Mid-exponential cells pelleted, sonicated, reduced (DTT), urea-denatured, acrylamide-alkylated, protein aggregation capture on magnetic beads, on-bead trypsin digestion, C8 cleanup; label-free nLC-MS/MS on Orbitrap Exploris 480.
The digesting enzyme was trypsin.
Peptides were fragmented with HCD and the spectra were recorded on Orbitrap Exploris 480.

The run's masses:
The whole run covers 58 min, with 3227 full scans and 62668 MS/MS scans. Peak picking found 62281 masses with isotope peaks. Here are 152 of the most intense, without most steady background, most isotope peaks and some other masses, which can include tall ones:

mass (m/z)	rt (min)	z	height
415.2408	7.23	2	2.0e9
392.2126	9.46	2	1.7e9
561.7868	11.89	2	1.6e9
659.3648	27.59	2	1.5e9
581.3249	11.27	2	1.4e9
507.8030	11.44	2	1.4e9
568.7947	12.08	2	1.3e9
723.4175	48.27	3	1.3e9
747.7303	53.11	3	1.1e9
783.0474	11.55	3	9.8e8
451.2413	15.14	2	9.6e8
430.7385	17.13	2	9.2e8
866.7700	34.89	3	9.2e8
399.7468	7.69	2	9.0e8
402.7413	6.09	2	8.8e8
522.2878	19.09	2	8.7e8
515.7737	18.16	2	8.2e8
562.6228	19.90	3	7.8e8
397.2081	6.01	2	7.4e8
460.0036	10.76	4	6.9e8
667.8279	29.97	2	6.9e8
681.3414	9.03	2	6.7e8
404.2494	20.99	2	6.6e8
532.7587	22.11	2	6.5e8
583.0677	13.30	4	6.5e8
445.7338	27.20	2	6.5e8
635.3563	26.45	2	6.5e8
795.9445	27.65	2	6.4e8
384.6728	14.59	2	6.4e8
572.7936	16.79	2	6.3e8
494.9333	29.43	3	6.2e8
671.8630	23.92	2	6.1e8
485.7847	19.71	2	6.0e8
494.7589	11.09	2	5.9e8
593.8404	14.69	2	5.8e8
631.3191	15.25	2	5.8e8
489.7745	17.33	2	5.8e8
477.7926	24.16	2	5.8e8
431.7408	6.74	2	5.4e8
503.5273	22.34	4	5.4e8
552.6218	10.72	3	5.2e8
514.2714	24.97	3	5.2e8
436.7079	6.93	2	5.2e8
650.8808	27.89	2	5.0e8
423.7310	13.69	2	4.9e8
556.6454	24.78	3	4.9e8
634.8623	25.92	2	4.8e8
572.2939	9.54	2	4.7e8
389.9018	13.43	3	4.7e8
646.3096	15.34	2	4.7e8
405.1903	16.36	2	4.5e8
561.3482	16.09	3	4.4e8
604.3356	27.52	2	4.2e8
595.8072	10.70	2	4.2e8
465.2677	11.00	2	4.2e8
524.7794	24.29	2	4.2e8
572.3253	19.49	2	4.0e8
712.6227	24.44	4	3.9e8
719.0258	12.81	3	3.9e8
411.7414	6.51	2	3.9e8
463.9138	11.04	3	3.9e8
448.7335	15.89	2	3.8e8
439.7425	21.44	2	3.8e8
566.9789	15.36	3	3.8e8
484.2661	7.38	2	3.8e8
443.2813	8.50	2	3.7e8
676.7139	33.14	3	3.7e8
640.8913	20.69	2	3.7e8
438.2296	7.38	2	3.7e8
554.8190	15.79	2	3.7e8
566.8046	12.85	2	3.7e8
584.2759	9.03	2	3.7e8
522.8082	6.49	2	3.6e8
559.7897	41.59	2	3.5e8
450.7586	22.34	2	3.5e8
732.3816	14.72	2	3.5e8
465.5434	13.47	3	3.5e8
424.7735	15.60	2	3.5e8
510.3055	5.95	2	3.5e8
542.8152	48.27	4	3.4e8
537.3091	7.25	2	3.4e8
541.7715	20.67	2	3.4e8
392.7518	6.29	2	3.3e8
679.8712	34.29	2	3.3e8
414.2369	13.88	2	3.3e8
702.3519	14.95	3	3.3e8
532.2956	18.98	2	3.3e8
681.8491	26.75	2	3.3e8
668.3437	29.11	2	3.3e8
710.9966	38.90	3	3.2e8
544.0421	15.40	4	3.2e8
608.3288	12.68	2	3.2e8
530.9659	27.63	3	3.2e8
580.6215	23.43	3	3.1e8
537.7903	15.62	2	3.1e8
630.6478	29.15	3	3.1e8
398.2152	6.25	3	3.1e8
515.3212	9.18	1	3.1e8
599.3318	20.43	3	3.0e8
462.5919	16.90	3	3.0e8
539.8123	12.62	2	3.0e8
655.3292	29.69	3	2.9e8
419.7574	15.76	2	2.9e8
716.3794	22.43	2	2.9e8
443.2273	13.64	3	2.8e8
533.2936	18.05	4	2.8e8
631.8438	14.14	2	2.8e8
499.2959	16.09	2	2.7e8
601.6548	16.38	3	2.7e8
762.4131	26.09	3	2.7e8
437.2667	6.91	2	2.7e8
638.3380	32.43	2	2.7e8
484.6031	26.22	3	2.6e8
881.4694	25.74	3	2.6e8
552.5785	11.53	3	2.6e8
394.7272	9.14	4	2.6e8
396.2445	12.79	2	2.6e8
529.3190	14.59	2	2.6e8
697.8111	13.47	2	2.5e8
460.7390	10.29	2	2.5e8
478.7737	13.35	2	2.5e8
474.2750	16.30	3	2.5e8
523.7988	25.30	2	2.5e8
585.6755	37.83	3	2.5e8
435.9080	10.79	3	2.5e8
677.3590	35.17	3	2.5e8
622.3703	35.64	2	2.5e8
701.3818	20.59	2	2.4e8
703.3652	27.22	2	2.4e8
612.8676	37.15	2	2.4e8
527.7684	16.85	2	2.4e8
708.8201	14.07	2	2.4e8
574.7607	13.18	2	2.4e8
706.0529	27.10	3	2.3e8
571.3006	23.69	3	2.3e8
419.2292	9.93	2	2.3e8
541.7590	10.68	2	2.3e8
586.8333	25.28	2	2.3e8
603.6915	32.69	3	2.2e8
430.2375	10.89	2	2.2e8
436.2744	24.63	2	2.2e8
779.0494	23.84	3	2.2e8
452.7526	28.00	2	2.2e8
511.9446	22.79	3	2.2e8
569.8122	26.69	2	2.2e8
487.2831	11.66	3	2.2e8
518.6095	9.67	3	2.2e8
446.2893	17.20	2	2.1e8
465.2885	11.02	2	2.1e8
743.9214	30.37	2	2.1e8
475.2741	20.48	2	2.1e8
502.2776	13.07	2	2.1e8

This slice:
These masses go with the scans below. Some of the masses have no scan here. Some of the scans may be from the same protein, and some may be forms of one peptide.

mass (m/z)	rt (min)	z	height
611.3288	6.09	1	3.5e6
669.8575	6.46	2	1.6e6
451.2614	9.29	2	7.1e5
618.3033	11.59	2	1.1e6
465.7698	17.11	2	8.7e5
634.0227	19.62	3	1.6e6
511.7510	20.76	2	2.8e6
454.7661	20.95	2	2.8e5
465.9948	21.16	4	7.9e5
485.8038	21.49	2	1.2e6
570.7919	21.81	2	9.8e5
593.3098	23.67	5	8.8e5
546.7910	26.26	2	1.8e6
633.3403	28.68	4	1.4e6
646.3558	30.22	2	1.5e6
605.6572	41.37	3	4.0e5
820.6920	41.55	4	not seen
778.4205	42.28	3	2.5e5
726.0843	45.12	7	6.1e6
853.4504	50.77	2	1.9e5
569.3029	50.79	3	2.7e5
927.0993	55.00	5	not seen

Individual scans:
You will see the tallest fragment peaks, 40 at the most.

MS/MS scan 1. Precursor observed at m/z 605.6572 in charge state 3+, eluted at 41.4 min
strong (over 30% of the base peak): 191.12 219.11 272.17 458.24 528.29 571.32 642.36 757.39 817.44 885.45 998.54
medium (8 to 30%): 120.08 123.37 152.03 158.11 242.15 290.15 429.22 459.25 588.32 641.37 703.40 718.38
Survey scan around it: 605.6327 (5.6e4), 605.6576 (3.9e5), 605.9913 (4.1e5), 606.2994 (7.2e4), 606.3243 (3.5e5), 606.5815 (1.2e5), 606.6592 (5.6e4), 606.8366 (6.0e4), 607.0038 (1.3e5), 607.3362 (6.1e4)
Putative peptide: AFAPSMLVLQDALGEPR
Conf.: confident
Alternative assignments: none
Protein: Tetraacyldisaccharide 4'-kinase (C3Y92_19295, A0A4P6HPN8, Solidesulfovibrio carbinolicus)
Peak identities:
y4	458.24
y7	757.39
y2	272.17
b2	219.11
y5	571.32
y8	885.45
a2	191.12
y9	998.54
y6	642.36
internal-PSMLV	528.29
b8	817.44
immonium F	120.08
internal-PSML	429.22
b3	290.15
internal-LQ	242.15
b7	718.38

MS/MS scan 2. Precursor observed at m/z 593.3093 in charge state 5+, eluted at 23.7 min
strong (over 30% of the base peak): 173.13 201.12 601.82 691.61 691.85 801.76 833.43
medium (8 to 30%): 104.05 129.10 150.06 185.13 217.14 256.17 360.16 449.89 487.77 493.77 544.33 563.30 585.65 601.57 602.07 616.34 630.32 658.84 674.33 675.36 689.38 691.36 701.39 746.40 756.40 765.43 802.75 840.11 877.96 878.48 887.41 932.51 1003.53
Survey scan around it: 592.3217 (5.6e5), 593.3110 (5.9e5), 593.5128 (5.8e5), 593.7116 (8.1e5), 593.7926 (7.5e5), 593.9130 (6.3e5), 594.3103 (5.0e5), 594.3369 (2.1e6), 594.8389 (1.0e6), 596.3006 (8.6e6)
Putative peptide: TVMIDPGHGGKDPGAQGLSGLTEKDVNLR
Conf.: fairly confident
Alternative assignments: none
Protein: N-acetylmuramoyl-L-alanine amidase (C3Y92_01470, A0A4P6HXJ6, Solidesulfovibrio carbinolicus)
Peak identities:
a2	173.13
b2	201.12
y24^3	801.76
y5	616.34
y14-H2O^2	756.40
y17^3	585.65
y13^2	701.39
y25^3	840.11
immonium M	104.05
y14^2	765.43
y8^2	487.77
internal-MID	360.16

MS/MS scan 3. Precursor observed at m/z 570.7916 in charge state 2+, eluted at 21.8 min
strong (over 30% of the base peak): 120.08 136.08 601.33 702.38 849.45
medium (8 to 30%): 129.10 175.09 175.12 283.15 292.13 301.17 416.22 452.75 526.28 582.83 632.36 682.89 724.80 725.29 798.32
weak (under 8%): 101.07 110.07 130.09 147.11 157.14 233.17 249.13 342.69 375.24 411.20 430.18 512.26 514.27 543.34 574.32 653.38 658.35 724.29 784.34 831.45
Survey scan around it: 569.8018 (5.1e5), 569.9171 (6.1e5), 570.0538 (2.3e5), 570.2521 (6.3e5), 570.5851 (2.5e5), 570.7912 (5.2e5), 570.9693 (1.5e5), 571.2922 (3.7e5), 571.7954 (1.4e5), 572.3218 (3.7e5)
Putative peptide: AGYFTPETVR
Conf.: confident
Alternative assignments: none
Protein: N-acetylmuramoyl-L-alanine amidase (C3Y92_01470, A0A4P6HXJ6, Solidesulfovibrio carbinolicus)
Peak identities:
immonium Y	136.08
y5	601.33
y7	849.45
y6	702.38
immonium F	120.08
b3	292.13
y1	175.12
y7-H2O^2	416.22
y5^2	301.17
y7-H2O	831.45
internal-FT	249.13
y6-H2O^2	342.69
a2	101.07
y3	375.24

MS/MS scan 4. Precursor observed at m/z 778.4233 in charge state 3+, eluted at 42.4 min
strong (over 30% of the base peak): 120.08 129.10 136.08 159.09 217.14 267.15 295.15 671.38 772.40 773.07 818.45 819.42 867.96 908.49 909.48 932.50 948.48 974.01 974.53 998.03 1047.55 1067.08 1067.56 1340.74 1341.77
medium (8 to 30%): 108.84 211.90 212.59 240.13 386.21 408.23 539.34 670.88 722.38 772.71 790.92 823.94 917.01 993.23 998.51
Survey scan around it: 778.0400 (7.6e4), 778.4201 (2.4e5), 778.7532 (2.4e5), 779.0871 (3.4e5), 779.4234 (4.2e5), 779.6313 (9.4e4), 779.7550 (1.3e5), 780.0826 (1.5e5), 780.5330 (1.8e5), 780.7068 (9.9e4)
Putative peptide: FFLAGAEEKPPLFEAFPGLPR
Conf.: tentative
Alternative assignments: none
Protein: DUF116 domain-containing protein (C3Y92_00155, A0A4P6HWT1, Solidesulfovibrio carbinolicus), if the peptide is right
Peak identities:
y12	1340.74
b2	295.15
a2	267.15
immonium F	120.08
p-H2O^3	772.40
y5	539.34
y12^2	670.88
y14-NH3^2	790.92
b3	408.23

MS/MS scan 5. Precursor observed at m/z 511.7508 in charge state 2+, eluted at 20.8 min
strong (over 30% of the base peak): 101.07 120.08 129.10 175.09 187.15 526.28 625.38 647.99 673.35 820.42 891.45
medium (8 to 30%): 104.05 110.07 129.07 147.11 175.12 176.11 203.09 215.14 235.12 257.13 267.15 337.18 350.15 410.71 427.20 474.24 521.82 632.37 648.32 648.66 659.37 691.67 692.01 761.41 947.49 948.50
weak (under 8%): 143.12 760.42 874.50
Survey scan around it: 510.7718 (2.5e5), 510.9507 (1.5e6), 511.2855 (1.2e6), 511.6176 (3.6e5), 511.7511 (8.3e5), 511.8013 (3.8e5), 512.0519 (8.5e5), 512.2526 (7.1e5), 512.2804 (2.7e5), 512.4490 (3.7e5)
Putative peptide: MAFFVHDR
Conf.: confident
Alternative assignments: none
Protein: Tetraacyldisaccharide 4'-kinase (C3Y92_19295, A0A4P6HPN8, Solidesulfovibrio carbinolicus)
Peak identities:
immonium F	120.08
y5	673.35
y6	820.42
y4	526.28
y7	891.45
a2	175.09
immonium M	104.05
y3	427.20
y1	175.12
b2	203.09
immonium H	110.07
b3	350.15
y6^2	410.71
y5^2	337.18

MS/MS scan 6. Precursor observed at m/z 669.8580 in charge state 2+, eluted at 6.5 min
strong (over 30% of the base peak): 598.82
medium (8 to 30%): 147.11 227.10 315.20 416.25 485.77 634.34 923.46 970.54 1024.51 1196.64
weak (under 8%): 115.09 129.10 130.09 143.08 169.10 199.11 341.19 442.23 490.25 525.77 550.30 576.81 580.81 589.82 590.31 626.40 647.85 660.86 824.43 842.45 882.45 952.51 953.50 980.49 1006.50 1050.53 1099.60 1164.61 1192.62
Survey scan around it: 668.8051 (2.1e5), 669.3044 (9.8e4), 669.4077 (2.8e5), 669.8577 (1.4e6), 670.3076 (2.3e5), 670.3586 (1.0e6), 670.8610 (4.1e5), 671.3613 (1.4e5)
Putative peptide: AAPEPTRAETPAK
Conf.: confident
Alternative assignments: none
Protein: N-acetylmuramoyl-L-alanine amidase (C3Y92_01470, A0A4P6HXJ6, Solidesulfovibrio carbinolicus)
Peak identities:
y11^2	598.82
y9	970.54
y3	315.20
b10	1024.51
y9^2	485.77
internal-PE	227.10
y11	1196.64
y12^2	634.34
y1	147.11
y4	416.25
b9	923.46
internal-PT	199.11
y11-NH3^2	590.31
p-H2O^2	660.86
y1-H2O	129.10
y11-H2O^2	589.82
a2	115.09
b2	143.08
y1-NH3	130.09
b10-H2O	1006.50
internal-AP	169.10
y10^2	550.30

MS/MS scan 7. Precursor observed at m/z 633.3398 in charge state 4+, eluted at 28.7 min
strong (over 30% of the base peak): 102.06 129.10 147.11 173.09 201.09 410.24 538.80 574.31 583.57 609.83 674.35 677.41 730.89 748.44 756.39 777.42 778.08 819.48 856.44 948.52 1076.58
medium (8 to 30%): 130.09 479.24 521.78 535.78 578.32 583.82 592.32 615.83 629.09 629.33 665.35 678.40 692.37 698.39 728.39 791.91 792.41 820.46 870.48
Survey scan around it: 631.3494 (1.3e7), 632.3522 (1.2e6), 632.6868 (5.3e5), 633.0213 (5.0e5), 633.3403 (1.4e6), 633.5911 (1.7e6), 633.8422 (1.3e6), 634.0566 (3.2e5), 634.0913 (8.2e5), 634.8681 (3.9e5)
Putative peptide: IEARVEQMLEMGLVDEVQSLLK
Conf.: tentative
Alternative assignments: none
Protein: tRNA dimethylallyltransferase (miaA, A0A1M4U129, Desulfofundulus australicus), if the peptide is right
Peak identities:
y1-H2O	129.10
immonium E	102.06
y1	147.11
y13^2	730.89
b14-NH3^2 isotope	792.41
b14-NH3^2	791.91
b8^2	479.24
y11-NH3^2	592.32
b9^2	535.78
y1-NH3	130.09
b6	698.39
p-NH3^4	629.09
p-NH3^4 isotope	629.33

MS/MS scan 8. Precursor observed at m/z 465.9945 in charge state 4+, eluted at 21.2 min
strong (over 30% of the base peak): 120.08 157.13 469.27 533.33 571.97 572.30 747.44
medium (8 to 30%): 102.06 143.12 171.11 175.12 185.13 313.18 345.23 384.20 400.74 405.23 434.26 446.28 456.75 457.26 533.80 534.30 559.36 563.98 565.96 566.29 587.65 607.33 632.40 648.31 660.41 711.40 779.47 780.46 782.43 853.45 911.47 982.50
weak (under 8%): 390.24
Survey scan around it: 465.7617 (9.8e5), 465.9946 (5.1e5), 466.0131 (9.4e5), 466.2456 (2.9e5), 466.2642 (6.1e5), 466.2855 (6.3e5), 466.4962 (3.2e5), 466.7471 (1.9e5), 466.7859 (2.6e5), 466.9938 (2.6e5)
Putative peptide: FTRQDFEHLRADAVR
Conf.: confident
Alternative assignments: none
Protein: Tetraacyldisaccharide 4'-kinase (C3Y92_19295, A0A4P6HPN8, Solidesulfovibrio carbinolicus)
Peak identities:
immonium F	120.08
y14^3 isotope	572.30
y14^3	571.97
y8^2	469.27
y9^2 isotope	534.30
y9^2	533.80
y8^3	313.18
b5	648.31
immonium E	102.06
y3	345.23
b3	405.23
y7^2	400.74
y1	175.12
y10^2	607.33

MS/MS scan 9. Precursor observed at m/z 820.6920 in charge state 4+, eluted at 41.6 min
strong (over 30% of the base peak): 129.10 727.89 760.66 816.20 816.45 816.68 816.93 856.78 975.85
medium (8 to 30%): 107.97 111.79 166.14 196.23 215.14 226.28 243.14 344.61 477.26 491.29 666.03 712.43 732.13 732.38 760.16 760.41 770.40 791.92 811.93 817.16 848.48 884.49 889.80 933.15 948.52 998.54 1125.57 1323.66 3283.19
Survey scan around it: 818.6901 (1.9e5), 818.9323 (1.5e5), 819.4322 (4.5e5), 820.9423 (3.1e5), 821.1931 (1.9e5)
Putative peptide: unknown

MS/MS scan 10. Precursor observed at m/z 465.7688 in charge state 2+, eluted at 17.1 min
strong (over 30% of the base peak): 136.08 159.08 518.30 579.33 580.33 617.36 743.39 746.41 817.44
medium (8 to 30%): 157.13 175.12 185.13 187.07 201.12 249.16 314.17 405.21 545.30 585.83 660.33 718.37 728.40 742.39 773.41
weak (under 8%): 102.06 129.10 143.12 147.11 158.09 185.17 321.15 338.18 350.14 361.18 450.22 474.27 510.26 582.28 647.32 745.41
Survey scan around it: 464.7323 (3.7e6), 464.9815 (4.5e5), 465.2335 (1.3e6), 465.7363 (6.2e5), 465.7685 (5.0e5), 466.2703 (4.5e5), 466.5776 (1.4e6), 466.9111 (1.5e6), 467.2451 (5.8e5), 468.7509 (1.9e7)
Putative peptide: LAEVLTER
Conf.: confident
Alternative assignments: none
Protein: Tetraacyldisaccharide 4'-kinase (C3Y92_19295, A0A4P6HPN8, Solidesulfovibrio carbinolicus)
Peak identities:
y6	746.41
y7	817.44
y4	518.30
y5	617.36
a2	157.13
y1	175.12
b2	185.13
y3	405.21
b3	314.17
y6-H2O	728.40
y1-NH3	158.09
immonium E	102.06

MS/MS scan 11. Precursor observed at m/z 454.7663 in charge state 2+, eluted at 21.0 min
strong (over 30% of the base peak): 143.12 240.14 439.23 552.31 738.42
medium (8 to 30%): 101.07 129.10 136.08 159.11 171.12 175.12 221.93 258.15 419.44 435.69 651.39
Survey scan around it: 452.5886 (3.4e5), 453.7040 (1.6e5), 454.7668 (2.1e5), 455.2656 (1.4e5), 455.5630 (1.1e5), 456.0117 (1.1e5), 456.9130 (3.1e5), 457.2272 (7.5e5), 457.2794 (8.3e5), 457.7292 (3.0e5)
Putative peptide: GLSVIYTR
Conf.: confident
Alternative assignments: none
Protein: N-acetylmuramoyl-L-alanine amidase (C3Y92_01470, A0A4P6HXJ6, Solidesulfovibrio carbinolicus)
Peak identities:
y6	738.42
y4	552.31
a2	143.12
y3	439.23
b3-H2O	240.14
b2	171.12
immonium Y	136.08
y5	651.39
b3	258.15
y1	175.12

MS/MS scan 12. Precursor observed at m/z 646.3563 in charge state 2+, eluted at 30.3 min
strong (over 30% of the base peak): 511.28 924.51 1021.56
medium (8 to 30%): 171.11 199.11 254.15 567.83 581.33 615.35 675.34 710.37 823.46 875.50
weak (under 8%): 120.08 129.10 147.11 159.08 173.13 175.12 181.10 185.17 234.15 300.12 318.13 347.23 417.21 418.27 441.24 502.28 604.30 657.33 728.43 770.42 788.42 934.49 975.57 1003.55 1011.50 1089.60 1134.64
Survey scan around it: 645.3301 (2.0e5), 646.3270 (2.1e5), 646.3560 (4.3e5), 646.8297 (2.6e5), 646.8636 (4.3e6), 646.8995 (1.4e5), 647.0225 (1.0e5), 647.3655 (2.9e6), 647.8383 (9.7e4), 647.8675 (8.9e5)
Putative peptide: TTDVFIPLETR
Conf.: fairly confident
Alternative assignments: none
Protein: N-acetylmuramoyl-L-alanine amidase (C3Y92_01470, A0A4P6HXJ6, Solidesulfovibrio carbinolicus)
Peak identities:
y5	615.35
y7	875.50
y9	1089.60
y6	728.43
b3	318.13
immonium F	120.08
b3-H2O	300.12
b4	417.21
y1	175.12
Probable second peptide in the scan: ASLPTIEYALSK/2 at m/z 646.86, with y1 147.11, b2 159.08, y2 234.15, y3 347.23, y4 418.27, y5 581.33, y6 710.37, y7 823.46, y8 924.51, y9 1021.56, y10 1134.64

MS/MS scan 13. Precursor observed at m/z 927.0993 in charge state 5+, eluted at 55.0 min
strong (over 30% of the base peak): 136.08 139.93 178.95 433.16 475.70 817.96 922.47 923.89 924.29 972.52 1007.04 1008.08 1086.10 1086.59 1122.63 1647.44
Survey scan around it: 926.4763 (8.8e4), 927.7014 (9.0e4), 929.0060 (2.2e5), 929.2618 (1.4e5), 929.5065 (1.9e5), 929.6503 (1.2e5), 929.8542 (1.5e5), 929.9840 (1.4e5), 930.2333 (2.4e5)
Putative peptide: unknown

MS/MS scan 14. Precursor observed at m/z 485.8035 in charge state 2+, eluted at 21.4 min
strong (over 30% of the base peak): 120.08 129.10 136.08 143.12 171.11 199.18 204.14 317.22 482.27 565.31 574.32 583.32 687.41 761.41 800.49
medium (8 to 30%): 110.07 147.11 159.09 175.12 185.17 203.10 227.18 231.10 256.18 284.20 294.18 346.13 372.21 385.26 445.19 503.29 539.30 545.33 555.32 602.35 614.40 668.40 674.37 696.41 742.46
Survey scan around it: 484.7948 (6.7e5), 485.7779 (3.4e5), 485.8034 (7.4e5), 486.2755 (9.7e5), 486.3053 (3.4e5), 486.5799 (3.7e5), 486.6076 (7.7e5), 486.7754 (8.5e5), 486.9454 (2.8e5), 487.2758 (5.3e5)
Putative peptide: AVILAENLK
Conf.: fairly confident
Alternative assignments: none
Protein: N-acetylmuramoyl-L-alanine amidase (C3Y92_01470, A0A4P6HXJ6, Solidesulfovibrio carbinolicus)
Peak identities:
y6	687.41
a2	143.12
y5	574.32
y7	800.49
b2	171.11
y1-H2O	129.10
b3	284.20
y1	147.11
y4	503.29
Probable second peptide in the scan: RVPETLSEEVIGK/3 at m/z 486.27, with y2 204.14, b2 256.18, y3 317.22, y5 545.33, b5 583.32, y6 674.37, b6 696.41, y7 761.41

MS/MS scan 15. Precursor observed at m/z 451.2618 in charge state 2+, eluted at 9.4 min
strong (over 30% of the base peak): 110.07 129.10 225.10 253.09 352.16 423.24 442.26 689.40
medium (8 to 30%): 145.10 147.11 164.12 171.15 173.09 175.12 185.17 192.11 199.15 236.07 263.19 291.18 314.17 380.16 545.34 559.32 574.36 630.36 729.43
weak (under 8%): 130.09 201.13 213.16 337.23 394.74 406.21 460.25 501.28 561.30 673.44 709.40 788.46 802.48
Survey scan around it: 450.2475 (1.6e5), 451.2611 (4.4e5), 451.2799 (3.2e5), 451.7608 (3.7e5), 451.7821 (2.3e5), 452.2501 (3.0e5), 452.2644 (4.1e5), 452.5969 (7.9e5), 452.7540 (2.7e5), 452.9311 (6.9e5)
Putative peptide: TAVAVTSPR
Conf.: confident
Alternative assignments: none
Protein: Tetraacyldisaccharide 4'-kinase (C3Y92_19295, A0A4P6HPN8, Solidesulfovibrio carbinolicus)
Peak identities:
p-H2O^2	442.26
y6	630.36
y1	175.12
b2	173.09
a2	145.10
y7	729.43
y5	559.32
y4	460.25

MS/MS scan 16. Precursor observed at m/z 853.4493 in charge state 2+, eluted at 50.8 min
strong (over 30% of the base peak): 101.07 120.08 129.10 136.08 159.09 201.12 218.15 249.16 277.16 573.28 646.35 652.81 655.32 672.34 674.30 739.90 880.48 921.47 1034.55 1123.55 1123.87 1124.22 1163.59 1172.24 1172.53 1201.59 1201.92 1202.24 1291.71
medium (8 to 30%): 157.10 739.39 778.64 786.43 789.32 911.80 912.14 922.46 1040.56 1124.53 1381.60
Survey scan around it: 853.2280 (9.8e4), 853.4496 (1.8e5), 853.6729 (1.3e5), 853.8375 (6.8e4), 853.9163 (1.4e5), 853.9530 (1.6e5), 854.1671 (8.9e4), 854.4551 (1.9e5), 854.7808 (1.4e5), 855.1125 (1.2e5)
Putative peptide: DLWKELDADFAALAK
Conf.: confident
Alternative assignments: none
Protein: N-acetylmuramoyl-L-alanine amidase (C3Y92_01470, A0A4P6HXJ6, Solidesulfovibrio carbinolicus)
Peak identities:
immonium W	159.09
y1-H2O	129.10
y11	1163.59
immonium F	120.08
b5	672.34
y10	1034.55
a2	201.12
y9	921.47
y12^2	646.35
b5-NH3	655.32
y2	218.15
b11^2	652.81
y13^2	739.39

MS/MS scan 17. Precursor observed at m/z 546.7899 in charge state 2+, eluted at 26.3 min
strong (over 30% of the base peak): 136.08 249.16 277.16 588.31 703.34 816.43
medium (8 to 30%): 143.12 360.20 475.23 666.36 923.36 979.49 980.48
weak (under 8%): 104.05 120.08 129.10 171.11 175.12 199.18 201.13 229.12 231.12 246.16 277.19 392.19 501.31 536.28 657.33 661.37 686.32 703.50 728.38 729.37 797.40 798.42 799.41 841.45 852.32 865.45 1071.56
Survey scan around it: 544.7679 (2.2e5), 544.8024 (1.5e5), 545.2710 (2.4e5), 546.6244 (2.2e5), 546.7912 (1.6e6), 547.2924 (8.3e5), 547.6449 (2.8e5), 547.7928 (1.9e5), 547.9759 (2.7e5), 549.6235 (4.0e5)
Putative peptide: LYIDLDNAR
Conf.: confident
Alternative assignments: none
Protein: N-acetylmuramoyl-L-alanine amidase (C3Y92_01470, A0A4P6HXJ6, Solidesulfovibrio carbinolicus)
Peak identities:
y7	816.43
a2	249.16
y6	703.34
immonium Y	136.08
y5	588.31
b2	277.16
y8	979.49
y3	360.20
y4	475.23
y1	175.12
internal-ID	229.12
y7-NH3	799.41
internal-YID	392.19
internal-ID-CO	201.13
y6-NH3	686.32
y7-H2O	798.42
y2	246.16

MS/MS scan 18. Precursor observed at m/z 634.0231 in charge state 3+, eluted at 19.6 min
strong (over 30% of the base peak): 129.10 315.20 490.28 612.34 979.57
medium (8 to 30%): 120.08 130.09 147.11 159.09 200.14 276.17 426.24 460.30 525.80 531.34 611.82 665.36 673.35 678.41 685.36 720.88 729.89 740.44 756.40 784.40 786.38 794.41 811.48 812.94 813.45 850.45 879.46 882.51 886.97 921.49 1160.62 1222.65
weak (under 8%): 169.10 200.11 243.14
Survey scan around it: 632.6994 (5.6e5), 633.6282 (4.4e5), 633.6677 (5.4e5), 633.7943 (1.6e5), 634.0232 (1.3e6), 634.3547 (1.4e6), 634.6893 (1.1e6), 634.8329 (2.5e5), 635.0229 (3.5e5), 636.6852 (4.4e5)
Putative peptide: KFLAAFGDAPAAKPAEPAK
Conf.: confident
Alternative assignments: none
Protein: N-acetylmuramoyl-L-alanine amidase (C3Y92_01470, A0A4P6HXJ6, Solidesulfovibrio carbinolicus)
Peak identities:
y1-H2O	129.10
y6	612.34
y10	979.57
y10^2	490.28
y3	315.20
b9	921.49
y11^2	525.80
b8	850.45
y1	147.11
y16^2	756.40
y17^2 isotope	813.45
y15^2	720.88
immonium F	120.08
y8	811.48
y14^2	685.36
y7	740.44
y9	882.51
y17^2	812.94
b5	531.34
y13	1222.65
y13^2	611.82
y1-NH3	130.09
y2-H2O	200.14
b12	1160.62
b4	460.30
y4-H2O	426.24
b6	678.41
b2	276.17
internal-AP	169.10

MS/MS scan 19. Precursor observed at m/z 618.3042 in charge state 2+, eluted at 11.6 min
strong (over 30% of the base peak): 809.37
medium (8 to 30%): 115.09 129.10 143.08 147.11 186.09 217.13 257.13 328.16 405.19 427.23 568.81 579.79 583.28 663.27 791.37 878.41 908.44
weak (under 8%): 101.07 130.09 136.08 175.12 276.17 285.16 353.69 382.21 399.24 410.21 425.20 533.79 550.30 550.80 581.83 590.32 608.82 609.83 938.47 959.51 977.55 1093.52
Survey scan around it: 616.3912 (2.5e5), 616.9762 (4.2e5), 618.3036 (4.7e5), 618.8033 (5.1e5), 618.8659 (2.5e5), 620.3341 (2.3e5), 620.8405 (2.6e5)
Putative peptide: AAGQVPESAYDK
Conf.: confident
Alternative assignments: none
Protein: N-acetylmuramoyl-L-alanine amidase (C3Y92_01470, A0A4P6HXJ6, Solidesulfovibrio carbinolicus)
Peak identities:
y7	809.37
y8	908.44
y1-H2O	129.10
b4	328.16
internal-GQ	186.09
b2	143.08
y5	583.28
b5	427.23
internal-PESAYD	663.27
y7^2	405.19
y1	147.11
y7-H2O	791.37
internal-AGQ	257.13
a2	115.09
a5	399.24
y10	1093.52
internal-GQVP	382.21
immonium Q	101.07
y3	425.20
b5-NH3	410.21
immonium Y	136.08
y1-NH3	130.09
internal-GQV	285.16

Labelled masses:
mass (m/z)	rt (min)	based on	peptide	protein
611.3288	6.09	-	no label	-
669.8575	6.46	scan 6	AAPEPTRAETPAK	N-acetylmuramoyl-L-alanine amidase (A0A4P6HXJ6)
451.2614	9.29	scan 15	TAVAVTSPR	Tetraacyldisaccharide 4'-kinase (A0A4P6HPN8)
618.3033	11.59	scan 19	AAGQVPESAYDK	N-acetylmuramoyl-L-alanine amidase (A0A4P6HXJ6)
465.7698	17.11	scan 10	LAEVLTER	Tetraacyldisaccharide 4'-kinase (A0A4P6HPN8)
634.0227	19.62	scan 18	KFLAAFGDAPAAKPAEPAK	N-acetylmuramoyl-L-alanine amidase (A0A4P6HXJ6)
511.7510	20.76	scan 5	MAFFVHDR	Tetraacyldisaccharide 4'-kinase (A0A4P6HPN8)
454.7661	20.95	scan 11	GLSVIYTR	N-acetylmuramoyl-L-alanine amidase (A0A4P6HXJ6)
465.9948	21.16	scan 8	FTRQDFEHLRADAVR	Tetraacyldisaccharide 4'-kinase (A0A4P6HPN8)
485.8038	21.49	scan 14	AVILAENLK	N-acetylmuramoyl-L-alanine amidase (A0A4P6HXJ6)
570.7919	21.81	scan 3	AGYFTPETVR	N-acetylmuramoyl-L-alanine amidase (A0A4P6HXJ6)
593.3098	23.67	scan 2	TVMIDPGHGGKDPGAQGLSGLTEKDVNLR	N-acetylmuramoyl-L-alanine amidase (A0A4P6HXJ6)
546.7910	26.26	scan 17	LYIDLDNAR	N-acetylmuramoyl-L-alanine amidase (A0A4P6HXJ6)
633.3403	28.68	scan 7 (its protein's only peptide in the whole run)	IEARVEQMLEMGLVDEVQSLLK (uncertain)	miaA, if the peptide is right (rests on one peptide)
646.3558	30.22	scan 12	TTDVFIPLETR	N-acetylmuramoyl-L-alanine amidase (A0A4P6HXJ6)
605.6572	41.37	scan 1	AFAPSMLVLQDALGEPR	Tetraacyldisaccharide 4'-kinase (A0A4P6HPN8)
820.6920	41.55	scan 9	no label	-
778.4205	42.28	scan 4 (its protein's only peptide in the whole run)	FFLAGAEEKPPLFEAFPGLPR (uncertain)	DUF116 domain-containing protein (A0A4P6HWT1), if the peptide is right (rests on one peptide)
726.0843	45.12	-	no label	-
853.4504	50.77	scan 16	DLWKELDADFAALAK	N-acetylmuramoyl-L-alanine amidase (A0A4P6HXJ6)
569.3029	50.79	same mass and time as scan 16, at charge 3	DLWKELDADFAALAK	N-acetylmuramoyl-L-alanine amidase (A0A4P6HXJ6)
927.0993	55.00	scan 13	no label	-

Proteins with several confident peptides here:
- Scans 1, 5, 8, 10 and 15: 5 peptides of Tetraacyldisaccharide 4'-kinase (C3Y92_19295, A0A4P6HPN8, Solidesulfovibrio carbinolicus). These scans cover residues 161-177, 296-303, 306-320, 323-331 and 375-382 of its 385 residues.
- Scans 2, 3, 6, 11, 12, 14, 16, 17, 18 and 19: 10 peptides of N-acetylmuramoyl-L-alanine amidase (C3Y92_01470, A0A4P6HXJ6, Solidesulfovibrio carbinolicus). These scans cover residues 43-54, 73-87, 147-155, 182-200, 273-281, 302-311, 344-356, 414-442 and 455-473 of its 636 residues.